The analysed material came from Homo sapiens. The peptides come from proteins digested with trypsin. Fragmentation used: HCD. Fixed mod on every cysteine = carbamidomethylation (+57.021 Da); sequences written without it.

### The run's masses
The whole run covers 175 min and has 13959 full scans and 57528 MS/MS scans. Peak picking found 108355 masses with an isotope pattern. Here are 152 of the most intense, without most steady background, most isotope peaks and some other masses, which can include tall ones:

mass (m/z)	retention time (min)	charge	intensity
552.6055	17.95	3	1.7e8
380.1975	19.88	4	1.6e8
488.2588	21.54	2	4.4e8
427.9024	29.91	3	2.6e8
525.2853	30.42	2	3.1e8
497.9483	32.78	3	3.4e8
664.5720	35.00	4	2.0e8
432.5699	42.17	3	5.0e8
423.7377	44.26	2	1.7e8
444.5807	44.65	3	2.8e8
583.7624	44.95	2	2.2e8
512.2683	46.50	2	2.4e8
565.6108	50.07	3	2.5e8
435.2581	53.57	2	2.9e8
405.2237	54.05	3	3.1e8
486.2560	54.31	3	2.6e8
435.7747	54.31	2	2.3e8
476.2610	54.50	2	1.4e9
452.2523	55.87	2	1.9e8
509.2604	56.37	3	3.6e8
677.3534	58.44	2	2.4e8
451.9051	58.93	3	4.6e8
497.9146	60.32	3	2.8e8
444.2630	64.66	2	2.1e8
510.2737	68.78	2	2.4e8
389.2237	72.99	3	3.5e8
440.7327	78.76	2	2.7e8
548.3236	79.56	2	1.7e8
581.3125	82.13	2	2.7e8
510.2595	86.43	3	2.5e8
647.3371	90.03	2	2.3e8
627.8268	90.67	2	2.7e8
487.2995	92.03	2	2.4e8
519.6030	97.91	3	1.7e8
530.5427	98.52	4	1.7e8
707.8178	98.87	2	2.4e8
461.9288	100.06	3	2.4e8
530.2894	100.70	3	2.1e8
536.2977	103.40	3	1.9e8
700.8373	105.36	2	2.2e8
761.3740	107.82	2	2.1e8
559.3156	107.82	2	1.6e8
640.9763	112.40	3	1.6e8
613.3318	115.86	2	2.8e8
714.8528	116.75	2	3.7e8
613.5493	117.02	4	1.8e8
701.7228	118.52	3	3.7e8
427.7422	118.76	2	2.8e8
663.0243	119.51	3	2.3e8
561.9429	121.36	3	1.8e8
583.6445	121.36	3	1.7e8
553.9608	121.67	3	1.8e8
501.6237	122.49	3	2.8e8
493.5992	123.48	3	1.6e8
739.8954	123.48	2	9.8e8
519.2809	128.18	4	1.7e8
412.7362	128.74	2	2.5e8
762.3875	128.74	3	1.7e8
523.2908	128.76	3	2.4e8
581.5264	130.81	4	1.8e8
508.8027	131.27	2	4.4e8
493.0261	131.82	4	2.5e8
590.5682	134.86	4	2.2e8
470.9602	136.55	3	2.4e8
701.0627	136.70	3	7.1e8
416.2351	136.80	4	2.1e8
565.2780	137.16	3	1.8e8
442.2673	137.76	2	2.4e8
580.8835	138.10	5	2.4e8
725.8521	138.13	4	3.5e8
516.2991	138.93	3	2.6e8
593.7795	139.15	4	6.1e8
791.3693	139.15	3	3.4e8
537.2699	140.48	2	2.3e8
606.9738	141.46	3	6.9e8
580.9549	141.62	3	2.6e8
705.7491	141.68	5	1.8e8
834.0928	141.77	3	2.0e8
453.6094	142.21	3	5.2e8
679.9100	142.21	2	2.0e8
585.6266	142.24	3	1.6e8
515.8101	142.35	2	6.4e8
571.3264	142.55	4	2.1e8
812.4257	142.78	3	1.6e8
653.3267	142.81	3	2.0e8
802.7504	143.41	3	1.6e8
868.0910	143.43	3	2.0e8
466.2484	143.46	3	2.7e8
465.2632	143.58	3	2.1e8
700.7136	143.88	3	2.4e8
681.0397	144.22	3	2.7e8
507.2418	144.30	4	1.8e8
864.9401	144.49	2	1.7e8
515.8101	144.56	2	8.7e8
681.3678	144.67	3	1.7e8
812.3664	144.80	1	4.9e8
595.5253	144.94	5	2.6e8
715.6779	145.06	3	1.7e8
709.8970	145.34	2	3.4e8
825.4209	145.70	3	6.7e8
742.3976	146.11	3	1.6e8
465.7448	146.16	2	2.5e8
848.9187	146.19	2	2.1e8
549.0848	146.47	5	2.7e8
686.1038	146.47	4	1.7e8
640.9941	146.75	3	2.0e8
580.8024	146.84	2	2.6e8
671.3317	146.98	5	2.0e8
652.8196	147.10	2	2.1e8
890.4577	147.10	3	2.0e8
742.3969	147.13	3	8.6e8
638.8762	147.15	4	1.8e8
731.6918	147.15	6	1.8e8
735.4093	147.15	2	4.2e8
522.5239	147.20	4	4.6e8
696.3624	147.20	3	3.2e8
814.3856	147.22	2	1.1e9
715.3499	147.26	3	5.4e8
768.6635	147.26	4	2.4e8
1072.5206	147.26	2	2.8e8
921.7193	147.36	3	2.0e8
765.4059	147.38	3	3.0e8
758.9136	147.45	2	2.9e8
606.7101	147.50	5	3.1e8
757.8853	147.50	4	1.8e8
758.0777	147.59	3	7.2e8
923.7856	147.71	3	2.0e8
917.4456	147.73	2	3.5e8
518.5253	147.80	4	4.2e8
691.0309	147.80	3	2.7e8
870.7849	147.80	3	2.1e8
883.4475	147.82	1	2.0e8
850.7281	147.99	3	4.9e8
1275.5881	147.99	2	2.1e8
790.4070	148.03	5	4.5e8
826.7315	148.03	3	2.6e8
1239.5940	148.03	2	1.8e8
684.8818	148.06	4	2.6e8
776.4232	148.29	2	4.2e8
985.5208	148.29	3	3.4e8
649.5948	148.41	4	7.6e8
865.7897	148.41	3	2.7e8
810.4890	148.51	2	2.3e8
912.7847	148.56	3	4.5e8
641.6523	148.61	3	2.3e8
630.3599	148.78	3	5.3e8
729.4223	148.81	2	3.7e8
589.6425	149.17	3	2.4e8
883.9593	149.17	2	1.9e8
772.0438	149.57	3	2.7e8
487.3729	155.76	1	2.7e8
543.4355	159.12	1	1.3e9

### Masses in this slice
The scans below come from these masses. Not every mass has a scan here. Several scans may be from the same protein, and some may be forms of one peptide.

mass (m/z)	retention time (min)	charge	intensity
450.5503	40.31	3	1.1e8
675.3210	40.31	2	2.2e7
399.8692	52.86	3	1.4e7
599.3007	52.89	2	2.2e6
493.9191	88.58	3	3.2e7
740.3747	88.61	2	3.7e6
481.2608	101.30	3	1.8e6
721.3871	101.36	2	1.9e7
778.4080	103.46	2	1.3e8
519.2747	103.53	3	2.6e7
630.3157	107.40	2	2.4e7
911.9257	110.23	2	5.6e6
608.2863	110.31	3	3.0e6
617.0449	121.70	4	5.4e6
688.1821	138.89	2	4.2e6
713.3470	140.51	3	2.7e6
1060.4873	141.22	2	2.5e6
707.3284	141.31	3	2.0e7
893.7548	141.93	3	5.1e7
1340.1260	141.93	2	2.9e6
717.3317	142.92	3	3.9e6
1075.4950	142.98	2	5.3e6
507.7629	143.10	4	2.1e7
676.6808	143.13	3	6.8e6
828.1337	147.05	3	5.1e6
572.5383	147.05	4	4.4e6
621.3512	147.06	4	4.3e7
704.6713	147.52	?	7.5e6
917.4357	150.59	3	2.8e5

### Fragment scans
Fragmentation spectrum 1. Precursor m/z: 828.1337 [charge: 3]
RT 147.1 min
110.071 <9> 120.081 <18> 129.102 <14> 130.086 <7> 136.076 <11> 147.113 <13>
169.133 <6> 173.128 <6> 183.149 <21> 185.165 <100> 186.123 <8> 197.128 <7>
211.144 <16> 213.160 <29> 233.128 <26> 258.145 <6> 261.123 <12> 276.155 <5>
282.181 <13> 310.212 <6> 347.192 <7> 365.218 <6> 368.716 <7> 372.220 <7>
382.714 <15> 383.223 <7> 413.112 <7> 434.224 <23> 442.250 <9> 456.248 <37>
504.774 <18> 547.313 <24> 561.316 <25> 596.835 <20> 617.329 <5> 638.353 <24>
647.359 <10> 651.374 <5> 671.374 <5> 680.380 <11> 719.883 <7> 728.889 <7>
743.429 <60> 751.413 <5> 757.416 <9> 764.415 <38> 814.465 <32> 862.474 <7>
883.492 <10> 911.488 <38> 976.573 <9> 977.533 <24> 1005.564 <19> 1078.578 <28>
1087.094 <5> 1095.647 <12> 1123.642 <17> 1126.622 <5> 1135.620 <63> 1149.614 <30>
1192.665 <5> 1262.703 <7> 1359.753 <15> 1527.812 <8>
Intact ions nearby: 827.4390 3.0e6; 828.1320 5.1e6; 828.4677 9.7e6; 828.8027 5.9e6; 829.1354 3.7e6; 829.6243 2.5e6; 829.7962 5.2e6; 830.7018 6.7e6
Matched peaks: 147.113 is y_1, 276.155 is y_2, 347.192 is y_3, 434.224 is y_4, 547.313 is y_5, 743.429 is y_7, 372.220 is y_7 2+, 814.465 is y_8, 977.533 is y_9, 1078.578 is y_10, 1149.614 is y_11, 1262.703 is y_12, 1359.753 is y_13, 680.380 is y_13 2+, 1005.564 is y_18 2+, 1087.094 is y_19 2+, 1135.620 is y_20 2+, 757.416 is y_20 3+, 213.160 is b_2, 310.212 is b_3, 976.573 is b_8, 1123.642 is b_9, 129.102 is y_1-H2O, 130.086 is y_1-NH3, 258.145 is y_2-H2O, 671.374 is y_13-H2O 2+, 1126.622 is y_20-H2O 2+, 185.165 is a_2, 1095.647 is a_9, 169.133 is VP-CO internal, 183.149 is PL-CO internal, 197.128 is VP internal, 211.144 is PL internal, 233.128 is PY-CO internal, 261.123 is PY internal, 282.181 is PLA internal, 617.329 is PLATYA internal, 651.374 is PRIHF internal, 764.415 is PYPRIH internal, 110.071 is Imm-H, 120.081 is Imm-F, 136.076 is Imm-Y
Proposed peptides:
1) LVPYPRIHFPLATYAPVISAEK (99%)
Source protein: Tubulin alpha-1A chain (TUBA1A, Q71U36) (or a close relative)

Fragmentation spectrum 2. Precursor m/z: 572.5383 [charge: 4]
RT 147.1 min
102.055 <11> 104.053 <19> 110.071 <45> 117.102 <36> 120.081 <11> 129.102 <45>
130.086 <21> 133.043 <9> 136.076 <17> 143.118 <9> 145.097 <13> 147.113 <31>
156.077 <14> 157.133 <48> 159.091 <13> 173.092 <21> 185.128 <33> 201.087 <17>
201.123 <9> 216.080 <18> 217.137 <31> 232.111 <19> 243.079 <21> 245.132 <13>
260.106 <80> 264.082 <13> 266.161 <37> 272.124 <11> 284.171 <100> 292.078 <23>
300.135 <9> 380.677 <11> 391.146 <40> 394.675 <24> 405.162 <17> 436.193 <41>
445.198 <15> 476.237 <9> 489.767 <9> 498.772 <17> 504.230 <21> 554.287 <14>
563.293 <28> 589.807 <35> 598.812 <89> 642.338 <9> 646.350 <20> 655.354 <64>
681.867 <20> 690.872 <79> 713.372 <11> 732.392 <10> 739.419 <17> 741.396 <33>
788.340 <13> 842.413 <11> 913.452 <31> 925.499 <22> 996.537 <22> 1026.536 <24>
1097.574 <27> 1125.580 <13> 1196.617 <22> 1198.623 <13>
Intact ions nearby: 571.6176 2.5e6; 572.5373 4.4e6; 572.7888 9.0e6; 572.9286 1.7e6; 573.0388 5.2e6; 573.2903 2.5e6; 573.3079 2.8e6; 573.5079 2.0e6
Matched peaks: 147.113 is y_1, 284.171 is y_2, 739.419 is y_6, 925.499 is y_7, 996.537 is y_8, 498.772 is y_8 2+, 1125.580 is y_9, 563.293 is y_9 2+, 1196.617 is y_10, 598.812 is y_10 2+, 655.354 is y_11 2+, 690.872 is y_12 2+, 741.396 is y_13 2+, 260.106 is b_2, 391.146 is b_3, 504.230 is b_4, 129.102 is y_1-H2O, 130.086 is y_1-NH3, 266.161 is y_2-H2O, 489.767 is y_8-H2O 2+, 554.287 is y_9-H2O 2+, 589.807 is y_10-H2O 2+, 646.350 is y_11-H2O 2+, 681.867 is y_12-H2O 2+, 732.392 is y_13-H2O 2+, 788.340 is b_7-H2O, 232.111 is a_2, 476.237 is a_4, 145.097 is TA-CO internal, 157.133 is AI-CO internal, 173.092 is TA internal, 185.128 is AI internal, 201.087 is AE internal, 201.123 is LS internal, 217.137 is ML-CO internal, 245.132 is ML internal, 264.082 is CM-CO internal, 272.124 is AEA internal, 292.078 is CM internal, 405.162 is CML internal, 102.055 is Imm-E, 104.053 is Imm-M, 110.071 is Imm-H, 133.043 is Imm-C(cam), 159.091 is Imm-W
Proposed peptides:
1) VCMLSNTTAIAEAWARLDHK (99%)
Source protein: Tubulin alpha-1A chain (TUBA1A, Q71U36) (or a close relative)

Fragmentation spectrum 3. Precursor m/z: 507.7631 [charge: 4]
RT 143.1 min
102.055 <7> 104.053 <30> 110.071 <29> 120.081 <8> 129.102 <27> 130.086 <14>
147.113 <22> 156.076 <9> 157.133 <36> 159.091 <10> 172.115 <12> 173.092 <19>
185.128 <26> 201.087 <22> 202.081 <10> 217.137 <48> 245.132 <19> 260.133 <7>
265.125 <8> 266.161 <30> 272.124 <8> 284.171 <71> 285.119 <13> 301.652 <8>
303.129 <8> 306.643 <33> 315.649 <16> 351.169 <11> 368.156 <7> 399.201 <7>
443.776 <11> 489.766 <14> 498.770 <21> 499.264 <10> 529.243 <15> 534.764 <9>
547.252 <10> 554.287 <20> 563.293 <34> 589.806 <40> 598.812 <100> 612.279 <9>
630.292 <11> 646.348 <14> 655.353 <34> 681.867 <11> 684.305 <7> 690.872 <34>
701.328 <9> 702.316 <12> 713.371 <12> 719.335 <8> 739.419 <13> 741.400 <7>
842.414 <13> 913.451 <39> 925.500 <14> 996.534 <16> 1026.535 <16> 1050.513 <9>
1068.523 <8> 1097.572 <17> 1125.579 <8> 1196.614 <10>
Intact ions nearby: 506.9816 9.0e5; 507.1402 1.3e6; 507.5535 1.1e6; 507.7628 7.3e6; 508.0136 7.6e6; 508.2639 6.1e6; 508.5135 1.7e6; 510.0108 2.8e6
Relative to scan 2, this peptide measures about 259.10 Da lighter. Recurring here: that scan's y_8 2+, y_9, y_9 2+, y_10, y_10 2+, y_11 2+, y_12 2+ and y_13 2+. Moved by the same mass: that scan's b_4 to 245.132 (b_2 here).
Matched peaks: 147.113 is y_1, 284.171 is y_2, 399.201 is y_3, 739.419 is y_6, 925.500 is y_7, 996.534 is y_8, 498.770 is y_8 2+, 1125.579 is y_9, 563.293 is y_9 2+, 1196.614 is y_10, 598.812 is y_10 2+, 655.353 is y_11 2+, 690.872 is y_12 2+, 741.400 is y_13 2+, 245.132 is b_2, 547.252 is b_5, 719.335 is b_7, 129.102 is y_1-H2O, 130.086 is y_1-NH3, 266.161 is y_2-H2O, 489.766 is y_8-H2O 2+, 554.287 is y_9-H2O 2+, 589.806 is y_10-H2O 2+, 646.348 is y_11-H2O 2+, 681.867 is y_12-H2O 2+, 529.243 is b_5-H2O, 630.292 is b_6-H2O, 701.328 is b_7-H2O, 702.316 is b_7-NH3, 217.137 is a_2, 157.133 is AI-CO internal, 173.092 is TA internal, 185.128 is AI internal, 201.087 is AE internal, 202.081 is SN internal, 272.124 is AEA internal, 285.119 is SNT-H2O internal, 303.129 is SNT internal, 102.055 is Imm-E, 104.053 is Imm-M, 110.071 is Imm-H, 159.091 is Imm-W
Proposed peptides:
1) MLSNTTAIAEAWARLDHK (99%)
Source protein: Tubulin alpha-1A chain (TUBA1A, Q71U36) (or a close relative)

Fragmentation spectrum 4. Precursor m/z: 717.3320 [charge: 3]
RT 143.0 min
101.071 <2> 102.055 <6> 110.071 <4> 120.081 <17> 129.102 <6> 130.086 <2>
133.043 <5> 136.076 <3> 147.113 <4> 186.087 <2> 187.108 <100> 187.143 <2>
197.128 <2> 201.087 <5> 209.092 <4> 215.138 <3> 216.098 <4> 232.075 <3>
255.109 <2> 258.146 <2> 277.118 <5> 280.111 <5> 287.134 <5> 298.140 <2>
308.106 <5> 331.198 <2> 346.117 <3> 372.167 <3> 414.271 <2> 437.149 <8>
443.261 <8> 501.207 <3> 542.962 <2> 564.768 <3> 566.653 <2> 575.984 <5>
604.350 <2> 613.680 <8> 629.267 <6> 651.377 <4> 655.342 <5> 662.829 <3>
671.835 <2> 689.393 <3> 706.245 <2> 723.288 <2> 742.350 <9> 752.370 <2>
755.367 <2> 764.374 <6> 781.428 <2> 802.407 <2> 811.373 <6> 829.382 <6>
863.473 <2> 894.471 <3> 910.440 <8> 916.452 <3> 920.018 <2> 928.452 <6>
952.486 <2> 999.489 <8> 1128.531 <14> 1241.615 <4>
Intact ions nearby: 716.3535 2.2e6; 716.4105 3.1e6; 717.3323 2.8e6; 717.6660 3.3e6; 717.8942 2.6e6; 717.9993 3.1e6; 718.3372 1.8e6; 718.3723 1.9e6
Matched peaks: 187.108 is y_2, 372.167 is b_3, 501.207 is b_4, 629.267 is b_5, 742.350 is b_6, 829.382 is b_7, 928.452 is b_8, 999.489 is b_9, 1128.531 is b_10, 564.768 is b_10 2+, 1241.615 is b_11, 671.835 is b_12 2+, 764.374 is b_14 2+, 298.140 is y_3-H2O, 811.373 is b_7-H2O, 910.440 is b_8-H2O, 662.829 is b_12-H2O 2+, 755.367 is b_14-H2O 2+, 186.087 is NA internal, 187.143 is IT-CO internal, 197.128 is IT-H2O internal, 201.087 is AE internal, 215.138 is IT internal, 216.098 is TN internal, 232.075 is AC internal, 258.146 is SVA internal, 277.118 is FE internal, 280.111 is CF-CO internal, 287.134 is TNA internal, 308.106 is CF internal, 346.117 is NAC internal, 437.149 is CFE internal, 101.071 is Imm-Q, 102.055 is Imm-E, 110.071 is Imm-H, 120.081 is Imm-F, 133.043 is Imm-C(cam), 136.076 is Imm-Y
Proposed peptides:
1) AYHEQLSVAEITNACFEPA (99%)
Source protein: Tubulin alpha-1A chain (TUBA1A, Q71U36) (or a close relative)

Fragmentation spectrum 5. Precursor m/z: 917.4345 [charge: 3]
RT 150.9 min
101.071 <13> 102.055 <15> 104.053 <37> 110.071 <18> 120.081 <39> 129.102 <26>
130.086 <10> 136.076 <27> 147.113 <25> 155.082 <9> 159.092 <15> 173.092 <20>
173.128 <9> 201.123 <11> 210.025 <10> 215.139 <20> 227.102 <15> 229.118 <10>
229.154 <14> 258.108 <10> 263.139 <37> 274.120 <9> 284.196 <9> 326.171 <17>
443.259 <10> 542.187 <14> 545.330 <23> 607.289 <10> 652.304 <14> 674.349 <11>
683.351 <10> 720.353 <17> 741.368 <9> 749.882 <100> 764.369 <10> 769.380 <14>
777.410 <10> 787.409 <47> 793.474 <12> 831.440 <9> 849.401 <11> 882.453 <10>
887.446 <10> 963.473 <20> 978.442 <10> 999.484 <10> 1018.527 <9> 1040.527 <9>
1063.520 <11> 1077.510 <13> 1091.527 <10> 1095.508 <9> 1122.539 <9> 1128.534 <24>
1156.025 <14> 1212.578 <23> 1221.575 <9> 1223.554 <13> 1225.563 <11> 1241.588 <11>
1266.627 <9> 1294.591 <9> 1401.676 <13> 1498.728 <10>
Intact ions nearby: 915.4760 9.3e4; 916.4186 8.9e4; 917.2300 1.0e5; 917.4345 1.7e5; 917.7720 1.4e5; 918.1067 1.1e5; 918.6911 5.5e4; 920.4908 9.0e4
Compared with scan 4, the neutral mass is about 600.31 Da heavier. Shared peaks include that scan's b_9, b_10 and b_14 2+. Shifted by that mass: that scan's y_2 to 787.409 (y_7 here).
Matched peaks: 147.113 is y_1, 787.409 is y_7, 1063.520 is y_9, 1223.554 is y_10, 1294.591 is y_11, 999.484 is b_9, 1128.534 is b_10, 764.369 is b_14 2+, 129.102 is y_1-H2O, 130.086 is y_1-NH3, 229.154 is y_2-NH3, 720.353 is b_13-NH3 2+, 101.071 is Imm-Q, 102.055 is Imm-E, 104.053 is Imm-M, 110.071 is Imm-H, 120.081 is Imm-F, 136.076 is Imm-Y
Proposed peptides:
1) AYHEQLSVAEITNACFEPANQMVK (90%)
Source protein: Tubulin alpha-1A chain (TUBA1A, Q71U36) (or a close relative)

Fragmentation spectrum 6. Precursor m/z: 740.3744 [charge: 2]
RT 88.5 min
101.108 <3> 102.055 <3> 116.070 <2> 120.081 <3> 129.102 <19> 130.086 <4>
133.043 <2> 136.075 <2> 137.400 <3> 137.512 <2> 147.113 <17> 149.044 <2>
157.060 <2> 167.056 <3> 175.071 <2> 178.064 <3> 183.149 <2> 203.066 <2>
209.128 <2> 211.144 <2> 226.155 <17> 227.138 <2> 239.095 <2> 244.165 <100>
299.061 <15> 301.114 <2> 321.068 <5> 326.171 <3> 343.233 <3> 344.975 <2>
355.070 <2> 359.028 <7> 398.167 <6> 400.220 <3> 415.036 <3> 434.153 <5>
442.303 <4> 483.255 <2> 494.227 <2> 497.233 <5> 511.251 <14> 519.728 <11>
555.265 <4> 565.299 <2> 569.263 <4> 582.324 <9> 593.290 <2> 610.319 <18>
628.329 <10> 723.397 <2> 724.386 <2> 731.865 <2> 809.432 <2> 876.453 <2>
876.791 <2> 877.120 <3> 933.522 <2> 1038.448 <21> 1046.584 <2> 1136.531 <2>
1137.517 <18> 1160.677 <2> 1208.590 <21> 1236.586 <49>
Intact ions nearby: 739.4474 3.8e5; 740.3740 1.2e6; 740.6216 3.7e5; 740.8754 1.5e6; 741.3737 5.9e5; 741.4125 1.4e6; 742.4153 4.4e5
Matched peaks: 147.113 is y_1, 244.165 is y_2, 343.233 is y_3, 442.303 is y_4, 933.522 is y_8, 321.068 is b_2, 434.153 is b_3, 1038.448 is b_8, 519.728 is b_8 2+, 1137.517 is b_9, 569.263 is b_9 2+, 1236.586 is b_10, 129.102 is y_1-H2O, 130.086 is y_1-NH3, 226.155 is y_2-H2O, 227.138 is y_2-NH3, 133.043 is a_1, 1208.590 is a_10, 731.865 is precursor-NH3 2+, 101.108 is Imm-K, 136.075 is Imm-Y
Proposed peptides:
1) CCLLYRGDVVPK (99%)
Source protein: Tubulin alpha-1A chain (TUBA1A, Q71U36) (or a close relative)

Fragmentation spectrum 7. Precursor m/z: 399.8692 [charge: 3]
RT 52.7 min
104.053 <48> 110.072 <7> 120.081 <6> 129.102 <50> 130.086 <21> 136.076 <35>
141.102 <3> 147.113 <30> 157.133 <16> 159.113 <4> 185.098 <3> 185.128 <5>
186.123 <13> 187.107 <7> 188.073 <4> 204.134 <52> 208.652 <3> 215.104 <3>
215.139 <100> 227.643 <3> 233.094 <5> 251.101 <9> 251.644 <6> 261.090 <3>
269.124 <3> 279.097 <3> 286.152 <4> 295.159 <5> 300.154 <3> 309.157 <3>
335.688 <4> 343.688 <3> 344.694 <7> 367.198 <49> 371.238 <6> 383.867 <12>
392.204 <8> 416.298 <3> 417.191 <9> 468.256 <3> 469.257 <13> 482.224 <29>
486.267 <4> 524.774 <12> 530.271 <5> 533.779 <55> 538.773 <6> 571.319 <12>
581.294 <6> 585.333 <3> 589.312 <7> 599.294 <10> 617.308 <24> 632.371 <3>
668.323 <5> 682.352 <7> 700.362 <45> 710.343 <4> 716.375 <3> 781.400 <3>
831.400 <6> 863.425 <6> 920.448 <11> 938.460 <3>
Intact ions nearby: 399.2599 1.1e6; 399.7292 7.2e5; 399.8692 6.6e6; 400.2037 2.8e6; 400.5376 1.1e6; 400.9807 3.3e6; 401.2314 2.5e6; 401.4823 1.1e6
Matched peaks: 147.113 is y_1, 204.134 is y_2, 367.198 is y_3, 482.224 is y_4, 581.294 is y_5, 668.323 is y_6, 469.257 is y_8 2+, 533.779 is y_9 2+, 261.090 is b_2, 417.191 is b_3, 530.271 is b_4, 617.308 is b_5, 309.157 is b_5 2+, 716.375 is b_6, 831.400 is b_7, 129.102 is y_1-H2O, 130.086 is y_1-NH3, 186.123 is y_2-H2O, 187.107 is y_2-NH3, 524.774 is y_9-H2O 2+, 599.294 is b_5-H2O, 300.154 is b_5-H2O 2+, 233.094 is a_2, 589.312 is a_5, 215.104 is VD internal, 251.101 is DY-CO internal, 279.097 is DY internal, 286.152 is ER internal, 486.267 is ERLS internal, 104.053 is Imm-M, 136.076 is Imm-Y
Proposed peptides:
1) MERLSVDYGK (99%)
Source protein: Tubulin alpha-1A chain (TUBA1A, Q71U36) (or a close relative)

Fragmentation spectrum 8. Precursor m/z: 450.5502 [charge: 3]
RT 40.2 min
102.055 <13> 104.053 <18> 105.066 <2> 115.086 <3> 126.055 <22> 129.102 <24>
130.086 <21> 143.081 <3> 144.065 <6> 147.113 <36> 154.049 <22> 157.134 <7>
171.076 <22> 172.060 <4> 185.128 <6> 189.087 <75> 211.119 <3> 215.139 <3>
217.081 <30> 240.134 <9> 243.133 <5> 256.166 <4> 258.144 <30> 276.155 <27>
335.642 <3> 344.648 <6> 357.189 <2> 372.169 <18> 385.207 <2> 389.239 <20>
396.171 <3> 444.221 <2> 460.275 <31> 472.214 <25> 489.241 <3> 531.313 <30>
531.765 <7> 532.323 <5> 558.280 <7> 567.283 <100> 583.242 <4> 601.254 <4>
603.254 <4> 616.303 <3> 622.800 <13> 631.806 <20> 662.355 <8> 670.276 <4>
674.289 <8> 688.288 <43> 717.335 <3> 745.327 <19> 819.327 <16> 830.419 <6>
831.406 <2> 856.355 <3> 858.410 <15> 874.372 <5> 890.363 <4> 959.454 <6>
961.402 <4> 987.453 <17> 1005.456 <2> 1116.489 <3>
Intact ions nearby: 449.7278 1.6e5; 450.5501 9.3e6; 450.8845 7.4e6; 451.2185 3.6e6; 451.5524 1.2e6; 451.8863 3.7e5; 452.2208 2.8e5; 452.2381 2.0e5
Matched peaks: 147.113 is y_1, 276.155 is y_2, 389.239 is y_3, 460.275 is y_4, 531.313 is y_5, 662.355 is y_6, 531.765 is y_9 2+, 567.283 is y_10 2+, 631.806 is y_11 2+, 217.081 is b_2, 444.221 is b_4, 688.288 is b_6, 344.648 is b_6 2+, 819.327 is b_7, 890.363 is b_8, 961.402 is b_9, 129.102 is y_1-H2O, 130.086 is y_1-NH3, 258.144 is y_2-H2O, 558.280 is y_10-H2O 2+, 622.800 is y_11-H2O 2+, 670.276 is b_6-H2O, 335.642 is b_6-H2O 2+, 189.087 is a_2, 115.086 is AA-CO internal, 143.081 is AA internal, 157.134 is AL-CO internal, 185.128 is AL internal, 215.139 is LE-CO internal, 243.133 is LE internal, 256.166 is AAL internal, 357.189 is EAR internal, 385.207 is AALE internal, 472.214 is ARED internal, 102.055 is Imm-E, 104.053 is Imm-M
Proposed peptides:
1) SEAREDMAALEK (99%)
Source protein: Tubulin alpha-1A chain (TUBA1A, Q71U36) (or a close relative)

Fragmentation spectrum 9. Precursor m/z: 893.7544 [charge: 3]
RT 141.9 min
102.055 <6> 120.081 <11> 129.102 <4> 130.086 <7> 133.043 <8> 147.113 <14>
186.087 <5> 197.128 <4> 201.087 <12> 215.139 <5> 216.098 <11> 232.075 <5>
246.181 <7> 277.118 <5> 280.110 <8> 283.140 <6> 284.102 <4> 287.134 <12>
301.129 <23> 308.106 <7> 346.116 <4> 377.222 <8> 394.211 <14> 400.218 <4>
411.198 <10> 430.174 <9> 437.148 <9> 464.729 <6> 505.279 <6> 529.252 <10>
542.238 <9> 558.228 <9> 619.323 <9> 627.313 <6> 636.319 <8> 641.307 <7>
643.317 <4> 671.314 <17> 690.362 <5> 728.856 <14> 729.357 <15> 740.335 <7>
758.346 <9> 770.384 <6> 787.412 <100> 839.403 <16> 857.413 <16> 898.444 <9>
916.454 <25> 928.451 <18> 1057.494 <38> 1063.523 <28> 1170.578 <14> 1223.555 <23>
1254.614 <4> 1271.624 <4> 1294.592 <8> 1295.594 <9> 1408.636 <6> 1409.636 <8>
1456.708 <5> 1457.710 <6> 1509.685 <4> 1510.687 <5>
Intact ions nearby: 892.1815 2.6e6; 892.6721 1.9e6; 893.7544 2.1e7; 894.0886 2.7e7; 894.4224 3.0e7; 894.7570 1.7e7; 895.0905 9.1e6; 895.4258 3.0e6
Compared with scan 5, this peptide measures about 71.04 Da lighter. Shared peaks include that scan's y_1, y_7, y_9, y_10 and y_11. Shifted by that mass, divided by the ion's charge: that scan's b_9 to 928.451 (b_8 here), b_10 to 1057.494 (b_9 here), b_14 2+ to 728.856 (b_13 2+ here).
Matched peaks: 147.113 is y_1, 246.181 is y_2, 377.222 is y_3, 505.279 is y_4, 619.323 is y_5, 690.362 is y_6, 787.412 is y_7, 394.211 is y_7 2+, 916.454 is y_8, 1063.523 is y_9, 1223.555 is y_10, 1294.592 is y_11, 1408.636 is y_12, 1509.685 is y_13, 301.129 is b_2, 430.174 is b_3, 558.228 is b_4, 671.314 is b_5, 758.346 is b_6, 857.413 is b_7, 928.451 is b_8, 464.729 is b_8 2+, 1057.494 is b_9, 529.252 is b_9 2+, 1170.578 is b_10, 1271.624 is b_11, 636.319 is b_11 2+, 1456.708 is b_13, 728.856 is b_13 2+, 129.102 is y_1-H2O, 130.086 is y_1-NH3, 770.384 is y_7-NH3, 898.444 is y_8-H2O, 740.335 is b_6-H2O, 839.403 is b_7-H2O, 627.313 is b_11-H2O 2+, 643.317 is a_5, 186.087 is NA internal, 197.128 is IT-H2O internal, 201.087 is AE internal, 215.139 is IT internal, 216.098 is TN internal, 232.075 is AC internal, 277.118 is FE internal, 280.110 is CF-CO internal, 283.140 is PAN internal, 287.134 is TNA internal, 308.106 is CF internal, 346.116 is NAC internal, 400.218 is ITNA internal, 411.198 is PANQ internal, 437.148 is CFE internal, 542.238 is PANQM internal, 641.307 is PANQMV internal, 102.055 is Imm-E, 120.081 is Imm-F, 133.043 is Imm-C(cam), 729.357 is b_13 2+ M+1, 1295.594 is y_11 M+1, 1409.636 is y_12 M+1, 1457.710 is b_13 M+1, 1510.687 is y_13 M+1
Proposed peptides:
1) YHEQLSVAEITNACFEPANQMVK (99%)
Source protein: Tubulin alpha-1A chain (TUBA1A, Q71U36) (or a close relative)

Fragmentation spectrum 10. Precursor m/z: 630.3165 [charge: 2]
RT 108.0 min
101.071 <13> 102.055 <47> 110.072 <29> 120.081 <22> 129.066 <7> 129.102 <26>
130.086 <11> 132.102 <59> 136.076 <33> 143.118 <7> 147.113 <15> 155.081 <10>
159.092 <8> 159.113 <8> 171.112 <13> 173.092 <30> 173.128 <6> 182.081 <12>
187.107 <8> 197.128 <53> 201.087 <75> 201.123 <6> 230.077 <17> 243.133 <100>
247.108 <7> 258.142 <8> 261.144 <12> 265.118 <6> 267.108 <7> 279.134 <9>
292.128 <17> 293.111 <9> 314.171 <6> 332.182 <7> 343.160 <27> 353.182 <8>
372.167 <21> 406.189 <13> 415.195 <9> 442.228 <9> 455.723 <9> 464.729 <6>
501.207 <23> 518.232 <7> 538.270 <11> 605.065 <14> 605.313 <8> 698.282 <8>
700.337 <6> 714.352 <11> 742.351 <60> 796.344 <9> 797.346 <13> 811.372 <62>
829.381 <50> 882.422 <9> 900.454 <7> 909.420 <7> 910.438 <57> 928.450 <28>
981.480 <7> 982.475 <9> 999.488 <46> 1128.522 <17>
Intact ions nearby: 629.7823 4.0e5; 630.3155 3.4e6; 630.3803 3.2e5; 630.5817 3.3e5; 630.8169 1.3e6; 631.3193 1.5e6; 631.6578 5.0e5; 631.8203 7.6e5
Relative to scan 4, this peptide measures about 890.36 Da lighter. Recurring here: that scan's b_3, b_4, b_6, b_7, b_8, b_9 and b_10.
Matched peaks: 132.102 is y_1, 261.144 is y_2, 332.182 is y_3, 372.167 is b_3, 501.207 is b_4, 742.351 is b_6, 829.381 is b_7, 415.195 is b_7 2+, 928.450 is b_8, 464.729 is b_8 2+, 999.488 is b_9, 1128.522 is b_10, 243.133 is y_2-H2O, 314.171 is y_3-H2O, 811.372 is b_7-H2O, 406.189 is b_7-H2O 2+, 910.438 is b_8-H2O, 455.723 is b_8-H2O 2+, 981.480 is b_9-H2O, 714.352 is a_6, 900.454 is a_8, 143.118 is VA-CO internal, 159.113 is SV-CO internal, 171.112 is VA internal, 173.092 is AE-CO internal, 173.128 is LS-CO internal, 187.107 is SV internal, 201.087 is AE internal, 201.123 is LS internal, 258.142 is SVA internal, 267.108 is HE internal, 101.071 is Imm-Q, 102.055 is Imm-E, 110.072 is Imm-H, 136.076 is Imm-Y, 982.475 is b_9-H2O M+1
Proposed peptides:
1) AYHEQLSVAEI (99%)
Source protein: Tubulin alpha-1A chain (TUBA1A, Q71U36) (or a close relative)

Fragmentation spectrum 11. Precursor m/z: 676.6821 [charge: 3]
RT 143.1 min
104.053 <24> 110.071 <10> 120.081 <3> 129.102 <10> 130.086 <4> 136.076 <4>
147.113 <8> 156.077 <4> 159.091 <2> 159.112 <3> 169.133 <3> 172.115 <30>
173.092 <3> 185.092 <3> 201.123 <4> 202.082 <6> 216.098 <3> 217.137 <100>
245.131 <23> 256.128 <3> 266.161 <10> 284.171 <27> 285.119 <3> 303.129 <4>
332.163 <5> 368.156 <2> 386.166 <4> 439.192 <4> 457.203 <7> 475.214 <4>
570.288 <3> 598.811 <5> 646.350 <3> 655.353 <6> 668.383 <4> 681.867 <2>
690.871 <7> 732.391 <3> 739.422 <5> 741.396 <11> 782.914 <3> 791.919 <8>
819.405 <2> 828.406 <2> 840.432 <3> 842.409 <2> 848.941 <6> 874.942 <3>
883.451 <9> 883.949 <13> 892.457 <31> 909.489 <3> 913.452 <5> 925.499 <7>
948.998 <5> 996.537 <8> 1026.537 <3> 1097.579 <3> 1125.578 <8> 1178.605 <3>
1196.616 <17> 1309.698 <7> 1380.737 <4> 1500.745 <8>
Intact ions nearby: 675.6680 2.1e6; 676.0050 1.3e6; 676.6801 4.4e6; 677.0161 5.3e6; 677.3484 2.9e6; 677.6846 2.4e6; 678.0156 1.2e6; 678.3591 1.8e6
Same neutral mass as scan 3, at another charge and at about the same time. Shared peaks include that scan's y_7, y_8, y_9, y_10, y_10 2+, y_11 2+, y_12 2+ and y_13 2+.
Matched peaks: 147.113 is y_1, 284.171 is y_2, 668.383 is y_5, 739.422 is y_6, 925.499 is y_7, 996.537 is y_8, 1125.578 is y_9, 1196.616 is y_10, 598.811 is y_10 2+, 1309.698 is y_11, 655.353 is y_11 2+, 1380.737 is y_12, 690.871 is y_12 2+, 741.396 is y_13 2+, 791.919 is y_14 2+, 848.941 is y_15 2+, 892.457 is y_16 2+, 948.998 is y_17 2+, 245.131 is b_2, 332.163 is b_3, 129.102 is y_1-H2O, 130.086 is y_1-NH3, 266.161 is y_2-H2O, 1178.605 is y_10-H2O, 646.350 is y_11-H2O 2+, 681.867 is y_12-H2O 2+, 732.391 is y_13-H2O 2+, 782.914 is y_14-H2O 2+, 840.432 is y_15-NH3 2+, 883.451 is y_16-H2O 2+, 883.949 is y_16-NH3 2+, 217.137 is a_2, 173.092 is TA internal, 201.123 is LS internal, 202.082 is SN internal, 216.098 is NT internal, 285.119 is SNT-H2O internal, 303.129 is SNT internal, 104.053 is Imm-M, 110.071 is Imm-H, 159.091 is Imm-W
Proposed peptides:
1) MLSNTTAIAEAWARLDHK (99%)
Source protein: Tubulin alpha-1A chain (TUBA1A, Q71U36) (or a close relative)

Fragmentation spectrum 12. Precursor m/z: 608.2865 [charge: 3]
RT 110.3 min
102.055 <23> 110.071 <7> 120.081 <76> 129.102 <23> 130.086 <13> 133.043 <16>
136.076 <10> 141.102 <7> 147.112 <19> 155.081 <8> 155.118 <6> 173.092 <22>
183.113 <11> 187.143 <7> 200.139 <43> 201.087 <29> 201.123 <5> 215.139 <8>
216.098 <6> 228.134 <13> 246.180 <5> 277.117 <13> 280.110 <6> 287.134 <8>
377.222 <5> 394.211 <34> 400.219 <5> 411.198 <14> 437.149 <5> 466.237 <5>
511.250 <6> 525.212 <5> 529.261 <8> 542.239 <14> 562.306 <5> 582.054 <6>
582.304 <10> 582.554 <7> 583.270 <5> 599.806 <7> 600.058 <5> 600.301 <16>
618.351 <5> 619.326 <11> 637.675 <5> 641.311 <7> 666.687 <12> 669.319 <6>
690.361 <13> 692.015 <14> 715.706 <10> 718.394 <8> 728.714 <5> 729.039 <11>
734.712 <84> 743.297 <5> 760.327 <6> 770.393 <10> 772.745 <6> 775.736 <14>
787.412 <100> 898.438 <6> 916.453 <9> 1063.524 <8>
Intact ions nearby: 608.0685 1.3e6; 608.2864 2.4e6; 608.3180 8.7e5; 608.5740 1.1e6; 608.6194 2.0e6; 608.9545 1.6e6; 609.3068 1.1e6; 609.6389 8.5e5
Compared with scan 9, this peptide measures about 856.40 Da lighter. Recurring here: that scan's y_2, y_3, y_5, y_6, y_7, y_7 2+, y_8 and y_9. Shifted by that mass: that scan's b_9 to 201.087 (b_2 here), b_13 to 600.301 (b_6 here).
Matched peaks: 147.112 is y_1, 246.180 is y_2, 377.222 is y_3, 619.326 is y_5, 690.361 is y_6, 787.412 is y_7, 394.211 is y_7 2+, 916.453 is y_8, 1063.524 is y_9, 201.087 is b_2, 529.261 is b_5, 600.301 is b_6, 760.327 is b_7, 129.102 is y_1-H2O, 130.086 is y_1-NH3, 770.393 is y_7-NH3, 898.438 is y_8-H2O, 511.250 is b_5-H2O, 583.270 is b_6-NH3, 743.297 is b_7-NH3, 173.092 is a_2, 187.143 is IT-CO internal, 215.139 is IT internal, 216.098 is TN internal, 277.117 is FE internal, 287.134 is TNA internal, 400.219 is ITNA internal, 411.198 is PANQ internal, 437.149 is CFE internal, 542.239 is PANQM internal, 641.311 is PANQMV internal, 102.055 is Imm-E, 120.081 is Imm-F, 133.043 is Imm-C(cam)
Proposed peptides:
1) AEITNACFEPANQMVK (99%)
Source protein: Tubulin alpha-1A chain (TUBA1A, Q71U36) (or a close relative)

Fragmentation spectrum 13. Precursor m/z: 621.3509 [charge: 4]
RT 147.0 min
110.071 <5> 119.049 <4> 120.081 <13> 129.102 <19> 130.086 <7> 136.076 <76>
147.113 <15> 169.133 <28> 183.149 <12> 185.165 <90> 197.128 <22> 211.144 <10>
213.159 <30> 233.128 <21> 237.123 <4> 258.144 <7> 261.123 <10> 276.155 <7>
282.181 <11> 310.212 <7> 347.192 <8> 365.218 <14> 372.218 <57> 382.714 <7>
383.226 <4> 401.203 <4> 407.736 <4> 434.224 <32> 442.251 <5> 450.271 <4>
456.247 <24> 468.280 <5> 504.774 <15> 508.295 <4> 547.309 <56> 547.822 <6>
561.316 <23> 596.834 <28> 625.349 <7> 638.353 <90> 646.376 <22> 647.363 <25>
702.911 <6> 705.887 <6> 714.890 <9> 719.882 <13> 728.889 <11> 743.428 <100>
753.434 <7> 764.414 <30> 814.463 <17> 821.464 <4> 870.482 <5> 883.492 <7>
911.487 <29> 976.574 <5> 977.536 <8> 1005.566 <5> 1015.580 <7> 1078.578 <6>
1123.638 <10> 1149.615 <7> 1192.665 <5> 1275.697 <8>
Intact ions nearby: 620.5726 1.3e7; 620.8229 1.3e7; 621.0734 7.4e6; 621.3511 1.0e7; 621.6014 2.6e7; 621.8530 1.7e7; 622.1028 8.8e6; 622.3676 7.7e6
The same neutral mass as scan 1, in a different charge state and at about the same time. The peaks in common include that scan's y_5, y_7, y_7 2+, y_8, y_9, y_10, y_11 and y_18 2+.
Matched peaks: 147.113 is y_1, 276.155 is y_2, 347.192 is y_3, 434.224 is y_4, 547.309 is y_5, 646.376 is y_6, 743.428 is y_7, 372.218 is y_7 2+, 814.463 is y_8, 407.736 is y_8 2+, 977.536 is y_9, 1078.578 is y_10, 1149.615 is y_11, 638.353 is y_17 3+, 1005.566 is y_18 2+, 213.159 is b_2, 310.212 is b_3, 976.574 is b_8, 1123.638 is b_9, 702.911 is b_12 2+, 753.434 is b_13 2+, 870.482 is b_15 2+, 129.102 is y_1-H2O, 130.086 is y_1-NH3, 258.144 is y_2-H2O, 185.165 is a_2, 169.133 is VP-CO internal, 183.149 is PL-CO internal, 197.128 is VP internal, 211.144 is PL internal, 233.128 is PY-CO internal, 261.123 is PY internal, 282.181 is PLA internal, 383.226 is PLAT internal, 401.203 is ISAE internal, 468.280 is PVISA internal, 764.414 is PYPRIH internal, 110.071 is Imm-H, 120.081 is Imm-F, 136.076 is Imm-Y
Proposed peptides:
1) LVPYPRIHFPLATYAPVISAEK (99%)
Source protein: Tubulin alpha-1A chain (TUBA1A, Q71U36) (or a close relative)

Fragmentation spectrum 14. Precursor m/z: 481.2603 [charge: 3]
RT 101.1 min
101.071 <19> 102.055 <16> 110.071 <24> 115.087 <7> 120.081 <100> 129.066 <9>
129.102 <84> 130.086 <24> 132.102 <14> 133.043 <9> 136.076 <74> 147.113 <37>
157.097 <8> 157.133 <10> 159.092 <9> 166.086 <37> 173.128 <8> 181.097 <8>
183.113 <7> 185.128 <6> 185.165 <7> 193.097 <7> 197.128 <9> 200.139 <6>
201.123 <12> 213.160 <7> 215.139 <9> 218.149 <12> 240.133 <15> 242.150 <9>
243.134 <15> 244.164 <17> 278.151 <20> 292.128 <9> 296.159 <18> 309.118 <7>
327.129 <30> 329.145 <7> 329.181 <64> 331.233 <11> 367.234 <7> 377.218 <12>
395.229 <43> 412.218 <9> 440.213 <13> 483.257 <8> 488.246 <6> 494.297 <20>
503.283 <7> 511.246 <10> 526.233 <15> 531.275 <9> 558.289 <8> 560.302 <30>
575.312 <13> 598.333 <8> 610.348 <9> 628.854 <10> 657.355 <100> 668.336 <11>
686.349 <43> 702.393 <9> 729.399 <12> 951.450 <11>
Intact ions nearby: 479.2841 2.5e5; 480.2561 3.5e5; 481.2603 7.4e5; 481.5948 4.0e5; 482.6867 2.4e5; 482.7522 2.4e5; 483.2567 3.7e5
Matched peaks: 147.113 is y_1, 218.149 is y_2, 331.233 is y_3, 503.283 is y_5, 560.302 is y_6, 657.355 is y_7, 329.181 is y_7 2+, 292.128 is b_2, 686.349 is b_6, 129.102 is y_1-H2O, 130.086 is y_1-NH3, 200.139 is y_2-H2O, 201.123 is y_2-NH3, 668.336 is b_6-H2O, 278.151 is PPT-H2O internal, 296.159 is PPT internal, 327.129 is PGGD internal, 395.229 is PPTV internal, 440.213 is PGGDL internal, 494.297 is PPTVV internal, 511.246 is PGGDLA internal, 101.071 is Imm-Q, 136.076 is Imm-Y
Proposed peptides:
1) YQPPTVVPGGDLAK (99%)
Source protein: Tubulin alpha-1A chain (TUBA1A, Q71U36) (or a close relative)

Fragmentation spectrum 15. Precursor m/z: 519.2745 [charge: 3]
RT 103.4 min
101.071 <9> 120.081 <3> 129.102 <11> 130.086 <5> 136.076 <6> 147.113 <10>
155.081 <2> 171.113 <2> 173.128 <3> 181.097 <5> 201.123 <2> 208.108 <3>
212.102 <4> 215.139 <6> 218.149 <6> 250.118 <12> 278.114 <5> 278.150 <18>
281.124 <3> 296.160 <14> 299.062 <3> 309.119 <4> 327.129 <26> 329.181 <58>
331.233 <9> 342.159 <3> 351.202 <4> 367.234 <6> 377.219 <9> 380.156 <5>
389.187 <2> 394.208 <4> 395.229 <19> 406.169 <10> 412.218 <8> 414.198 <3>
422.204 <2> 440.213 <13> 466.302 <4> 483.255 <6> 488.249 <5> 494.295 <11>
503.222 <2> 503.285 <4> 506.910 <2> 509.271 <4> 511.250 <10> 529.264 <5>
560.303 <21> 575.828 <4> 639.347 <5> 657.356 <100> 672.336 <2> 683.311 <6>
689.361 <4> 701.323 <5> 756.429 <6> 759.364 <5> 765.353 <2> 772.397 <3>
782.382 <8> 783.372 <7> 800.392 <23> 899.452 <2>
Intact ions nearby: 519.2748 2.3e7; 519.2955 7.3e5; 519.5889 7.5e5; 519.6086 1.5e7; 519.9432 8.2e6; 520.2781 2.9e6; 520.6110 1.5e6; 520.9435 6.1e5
Compared with scan 14, this peptide measures about 114.04 Da heavier. The peaks in common include that scan's y_1, y_2, y_3, y_5, y_6, y_7 and y_7 2+. Shifted by that mass: that scan's b_2 to 406.169 (b_3 here), b_6 to 800.392 (b_7 here).
Matched peaks: 147.113 is y_1, 218.149 is y_2, 331.233 is y_3, 503.285 is y_5, 560.303 is y_6, 657.356 is y_7, 329.181 is y_7 2+, 756.429 is y_8, 575.828 is y_12 2+, 278.114 is b_2, 406.169 is b_3, 503.222 is b_4, 701.323 is b_6, 800.392 is b_7, 899.452 is b_8, 129.102 is y_1-H2O, 130.086 is y_1-NH3, 201.123 is y_2-NH3, 639.347 is y_7-H2O, 683.311 is b_6-H2O, 782.382 is b_7-H2O, 783.372 is b_7-NH3, 250.118 is a_2, 772.397 is a_7, 155.081 is PG internal, 212.102 is PGG internal, 278.150 is PPT-H2O internal, 296.160 is PPT internal, 327.129 is PGGD internal, 395.229 is PPTV internal, 440.213 is PGGDL internal, 494.295 is PPTVV internal, 511.250 is PGGDLA internal, 101.071 is Imm-Q, 136.076 is Imm-Y
Proposed peptides:
1) NYQPPTVVPGGDLAK (99%)
Source protein: Tubulin alpha-1A chain (TUBA1A, Q71U36) (or a close relative)

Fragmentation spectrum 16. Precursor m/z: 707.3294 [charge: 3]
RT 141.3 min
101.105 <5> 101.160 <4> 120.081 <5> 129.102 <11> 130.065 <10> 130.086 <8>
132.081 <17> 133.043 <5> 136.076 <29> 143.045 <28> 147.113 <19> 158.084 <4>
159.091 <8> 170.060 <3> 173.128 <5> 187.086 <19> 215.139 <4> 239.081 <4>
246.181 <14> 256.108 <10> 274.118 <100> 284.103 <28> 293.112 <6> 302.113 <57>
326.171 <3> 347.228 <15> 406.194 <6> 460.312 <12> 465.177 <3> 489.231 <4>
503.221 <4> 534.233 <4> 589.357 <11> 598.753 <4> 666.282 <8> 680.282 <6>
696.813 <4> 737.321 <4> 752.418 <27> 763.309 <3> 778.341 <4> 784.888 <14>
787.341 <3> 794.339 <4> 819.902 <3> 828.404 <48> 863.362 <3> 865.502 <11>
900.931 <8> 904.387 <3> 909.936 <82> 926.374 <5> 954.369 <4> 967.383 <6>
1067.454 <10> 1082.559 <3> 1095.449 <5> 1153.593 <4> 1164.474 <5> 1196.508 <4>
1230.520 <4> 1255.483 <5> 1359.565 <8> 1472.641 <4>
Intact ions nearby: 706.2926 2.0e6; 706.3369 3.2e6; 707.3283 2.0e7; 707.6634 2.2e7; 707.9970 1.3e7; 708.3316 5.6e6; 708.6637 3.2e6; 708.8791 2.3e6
Matched peaks: 147.113 is y_1, 246.181 is y_2, 347.228 is y_3, 460.312 is y_4, 589.357 is y_5, 752.418 is y_6, 865.502 is y_7, 1082.559 is y_9, 1153.593 is y_10, 784.888 is y_14 2+, 828.404 is y_15 2+, 909.936 is y_16 2+, 302.113 is b_2, 465.177 is b_3, 967.383 is b_8, 1095.449 is b_10, 1255.483 is b_11, 129.102 is y_1-H2O, 130.086 is y_1-NH3, 900.931 is y_16-H2O 2+, 284.103 is b_2-H2O, 274.118 is a_2, 1067.454 is a_10, 215.139 is LT internal, 293.112 is YE internal, 406.194 is LYE internal, 133.043 is Imm-C(cam), 136.076 is Imm-Y, 159.091 is Imm-W
Proposed peptides:
1) DWYSGRSDAGCLYELTVK (99%)
Source protein: F-box only protein 2 (FBXO2, Q9UK22)

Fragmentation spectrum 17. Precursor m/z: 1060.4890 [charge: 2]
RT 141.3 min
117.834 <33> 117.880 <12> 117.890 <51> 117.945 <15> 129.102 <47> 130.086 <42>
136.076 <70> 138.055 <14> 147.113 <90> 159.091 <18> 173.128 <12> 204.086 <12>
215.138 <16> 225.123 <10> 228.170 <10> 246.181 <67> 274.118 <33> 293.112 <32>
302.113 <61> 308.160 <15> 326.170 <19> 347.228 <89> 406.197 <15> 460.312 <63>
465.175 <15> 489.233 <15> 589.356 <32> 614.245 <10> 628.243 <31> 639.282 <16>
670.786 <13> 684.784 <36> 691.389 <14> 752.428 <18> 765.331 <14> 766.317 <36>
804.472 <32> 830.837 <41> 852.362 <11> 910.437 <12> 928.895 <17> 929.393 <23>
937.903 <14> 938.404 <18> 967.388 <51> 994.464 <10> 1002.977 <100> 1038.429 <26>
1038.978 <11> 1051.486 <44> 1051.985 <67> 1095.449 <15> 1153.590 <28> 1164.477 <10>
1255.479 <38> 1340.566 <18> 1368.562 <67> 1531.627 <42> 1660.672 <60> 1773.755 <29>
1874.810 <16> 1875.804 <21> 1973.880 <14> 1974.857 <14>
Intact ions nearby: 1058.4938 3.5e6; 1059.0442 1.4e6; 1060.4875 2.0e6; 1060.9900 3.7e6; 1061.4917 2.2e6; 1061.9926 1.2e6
The same neutral mass as scan 16, at another charge and at about the same time. Shared peaks include that scan's b_10, b_11, y_1, y_2, y_3, y_4, y_5 and y_10.
Matched peaks: 147.113 is y_1, 246.181 is y_2, 347.228 is y_3, 460.312 is y_4, 589.356 is y_5, 1153.590 is y_10, 1002.977 is y_17 2+, 302.113 is b_2, 465.175 is b_3, 765.331 is b_6, 852.362 is b_7, 967.388 is b_8, 1038.429 is b_9, 1095.449 is b_10, 1255.479 is b_11, 628.243 is b_11 2+, 1368.562 is b_12, 684.784 is b_12 2+, 1531.627 is b_13, 766.317 is b_13 2+, 1660.672 is b_14, 830.837 is b_14 2+, 1773.755 is b_15, 1874.810 is b_16, 937.903 is b_16 2+, 1973.880 is b_17, 129.102 is y_1-H2O, 130.086 is y_1-NH3, 228.170 is y_2-H2O, 994.464 is y_17-NH3 2+, 928.895 is b_16-H2O 2+, 929.393 is b_16-NH3 2+, 274.118 is a_2, 1340.566 is a_12, 1051.486 is precursor-H2O 2+, 1051.985 is precursor-NH3 2+, 215.138 is LT internal, 293.112 is YE internal, 406.197 is LYE internal, 136.076 is Imm-Y, 159.091 is Imm-W, 938.404 is b_16 2+ M+1, 1875.804 is b_16 M+1
Proposed peptides:
1) DWYSGRSDAGCLYELTVK (99%)
Source protein: F-box only protein 2 (FBXO2, Q9UK22)

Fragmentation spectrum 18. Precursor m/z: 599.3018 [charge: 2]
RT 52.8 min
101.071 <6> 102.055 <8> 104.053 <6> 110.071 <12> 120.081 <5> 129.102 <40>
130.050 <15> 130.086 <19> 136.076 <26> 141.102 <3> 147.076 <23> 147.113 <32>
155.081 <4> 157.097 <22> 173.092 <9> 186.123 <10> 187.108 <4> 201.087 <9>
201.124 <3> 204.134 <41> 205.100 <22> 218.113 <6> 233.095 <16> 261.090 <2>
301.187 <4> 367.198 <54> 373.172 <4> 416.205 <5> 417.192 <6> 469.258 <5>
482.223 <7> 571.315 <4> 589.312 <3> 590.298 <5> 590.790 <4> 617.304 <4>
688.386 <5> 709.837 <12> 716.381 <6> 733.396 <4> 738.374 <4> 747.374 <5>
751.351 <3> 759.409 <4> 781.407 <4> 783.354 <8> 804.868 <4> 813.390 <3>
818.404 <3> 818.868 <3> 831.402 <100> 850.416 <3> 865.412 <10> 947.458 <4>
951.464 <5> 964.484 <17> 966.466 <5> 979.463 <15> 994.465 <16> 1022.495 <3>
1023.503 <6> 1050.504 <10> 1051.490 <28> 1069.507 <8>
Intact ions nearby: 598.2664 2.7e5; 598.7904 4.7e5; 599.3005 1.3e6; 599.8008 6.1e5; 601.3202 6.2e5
The same neutral mass as scan 7, in a different charge state and at about the same time. Recurring here: scan 7's b_5, b_6, b_7, y_1, y_2, y_3, y_4 and y_8 2+.
Matched peaks: 147.113 is y_1, 204.134 is y_2, 367.198 is y_3, 482.223 is y_4, 781.407 is y_7, 469.258 is y_8 2+, 261.090 is b_2, 417.192 is b_3, 617.304 is b_5, 716.381 is b_6, 831.402 is b_7, 416.205 is b_7 2+, 994.465 is b_8, 1051.490 is b_9, 129.102 is y_1-H2O, 130.086 is y_1-NH3, 186.123 is y_2-H2O, 187.108 is y_2-NH3, 813.390 is b_7-H2O, 233.095 is a_2, 589.312 is a_5, 966.466 is a_8, 590.298 is precursor-H2O 2+, 590.790 is precursor-NH3 2+, 201.124 is LS internal, 102.055 is Imm-E, 104.053 is Imm-M, 136.076 is Imm-Y
Proposed peptides:
1) MERLSVDYGK (99%)
Source protein: Tubulin alpha-1A chain (TUBA1A, Q71U36) (or a close relative)

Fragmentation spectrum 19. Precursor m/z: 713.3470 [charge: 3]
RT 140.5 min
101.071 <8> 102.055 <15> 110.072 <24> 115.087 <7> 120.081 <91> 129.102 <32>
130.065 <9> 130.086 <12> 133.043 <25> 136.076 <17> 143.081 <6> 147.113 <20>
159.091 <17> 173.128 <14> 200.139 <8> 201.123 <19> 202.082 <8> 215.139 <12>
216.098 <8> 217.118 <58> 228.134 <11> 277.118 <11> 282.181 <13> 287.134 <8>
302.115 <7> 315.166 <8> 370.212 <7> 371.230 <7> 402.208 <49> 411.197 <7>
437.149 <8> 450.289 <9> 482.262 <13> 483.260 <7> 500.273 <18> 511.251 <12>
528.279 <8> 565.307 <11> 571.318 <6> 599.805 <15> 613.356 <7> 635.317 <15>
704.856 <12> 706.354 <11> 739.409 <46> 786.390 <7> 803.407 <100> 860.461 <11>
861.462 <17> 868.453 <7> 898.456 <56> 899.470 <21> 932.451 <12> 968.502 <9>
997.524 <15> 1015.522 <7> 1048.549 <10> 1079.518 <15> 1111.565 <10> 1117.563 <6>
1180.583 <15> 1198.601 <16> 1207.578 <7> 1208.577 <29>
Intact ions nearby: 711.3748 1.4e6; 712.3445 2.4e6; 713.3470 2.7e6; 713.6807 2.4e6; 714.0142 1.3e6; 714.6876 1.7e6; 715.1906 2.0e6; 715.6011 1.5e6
Matched peaks: 147.113 is y_1, 635.317 is y_5, 706.354 is y_6, 803.407 is y_7, 402.208 is y_7 2+, 932.451 is y_8, 1079.518 is y_9, 201.123 is b_2, 371.230 is b_4, 500.273 is b_5, 613.356 is b_6, 129.102 is y_1-H2O, 130.086 is y_1-NH3, 571.318 is y_5-CH4SO, 739.409 is y_7-CH4SO, 868.453 is y_8-CH4SO, 1015.522 is y_9-CH4SO, 282.181 is b_3-H2O, 482.262 is b_5-H2O, 173.128 is a_2, 215.139 is IT internal, 216.098 is TN internal, 277.118 is FE internal, 287.134 is TNA internal, 411.197 is PANQ internal, 437.149 is CFE internal, 101.071 is Imm-Q, 102.055 is Imm-E, 120.081 is Imm-F, 133.043 is Imm-C(cam)
Proposed peptides:
1) LSVAEITNACFEPANQM[Oxidation]VK (99%)
Source protein: Tubulin alpha-1A chain (TUBA1A, Q71U36) (or a close relative)

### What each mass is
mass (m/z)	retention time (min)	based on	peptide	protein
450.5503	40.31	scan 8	SEAREDMAALEK	TUBA1A (or a close relative)
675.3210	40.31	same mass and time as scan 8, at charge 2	SEAREDMAALEK	TUBA1A (or a close relative)
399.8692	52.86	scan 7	MERLSVDYGK	TUBA1A (or a close relative)
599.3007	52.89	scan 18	MERLSVDYGK	TUBA1A (or a close relative)
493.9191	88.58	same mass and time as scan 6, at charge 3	CCLLYRGDVVPK	TUBA1A (or a close relative)
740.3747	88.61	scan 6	CCLLYRGDVVPK	TUBA1A (or a close relative)
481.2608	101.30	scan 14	YQPPTVVPGGDLAK	TUBA1A (or a close relative)
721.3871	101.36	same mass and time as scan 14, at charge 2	YQPPTVVPGGDLAK	TUBA1A (or a close relative)
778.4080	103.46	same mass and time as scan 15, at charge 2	NYQPPTVVPGGDLAK	TUBA1A (or a close relative)
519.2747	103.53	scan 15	NYQPPTVVPGGDLAK	TUBA1A (or a close relative)
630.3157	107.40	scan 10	AYHEQLSVAEI	TUBA1A (or a close relative)
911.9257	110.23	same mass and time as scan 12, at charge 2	AEITNACFEPANQMVK	TUBA1A (or a close relative)
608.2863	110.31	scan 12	AEITNACFEPANQMVK	TUBA1A (or a close relative)
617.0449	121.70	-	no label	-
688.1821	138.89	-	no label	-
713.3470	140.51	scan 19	LSVAEITNACFEPANQM[Oxidation]VK	TUBA1A (or a close relative)
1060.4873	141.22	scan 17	DWYSGRSDAGCLYELTVK	FBXO2
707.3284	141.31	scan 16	DWYSGRSDAGCLYELTVK	FBXO2
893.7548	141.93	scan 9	YHEQLSVAEITNACFEPANQMVK	TUBA1A (or a close relative)
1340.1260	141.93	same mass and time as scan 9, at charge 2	YHEQLSVAEITNACFEPANQMVK	TUBA1A (or a close relative)
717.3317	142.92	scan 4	AYHEQLSVAEITNACFEPA	TUBA1A (or a close relative)
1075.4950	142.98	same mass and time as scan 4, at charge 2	AYHEQLSVAEITNACFEPA	TUBA1A (or a close relative)
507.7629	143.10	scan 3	MLSNTTAIAEAWARLDHK	TUBA1A (or a close relative)
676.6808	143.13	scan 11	MLSNTTAIAEAWARLDHK	TUBA1A (or a close relative)
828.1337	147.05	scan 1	LVPYPRIHFPLATYAPVISAEK	TUBA1A (or a close relative)
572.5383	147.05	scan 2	VCMLSNTTAIAEAWARLDHK	TUBA1A (or a close relative)
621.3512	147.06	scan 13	LVPYPRIHFPLATYAPVISAEK	TUBA1A (or a close relative)
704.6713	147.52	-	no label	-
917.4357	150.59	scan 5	AYHEQLSVAEITNACFEPANQMVK	TUBA1A (or a close relative)

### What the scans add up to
- Scans 1, 2, 3, 4, 5, 6, 7, 8, 9, 10, 11, 12, 13, 14, 15, 18 and 19: 14 peptides of Tubulin alpha-1A chain (TUBA1A, Q71U36). These scans cover residues 154-163, 259-304, 315-326, 356-370, 375-394 and 419-430 of its 451 residues. Each could also come from a close relative.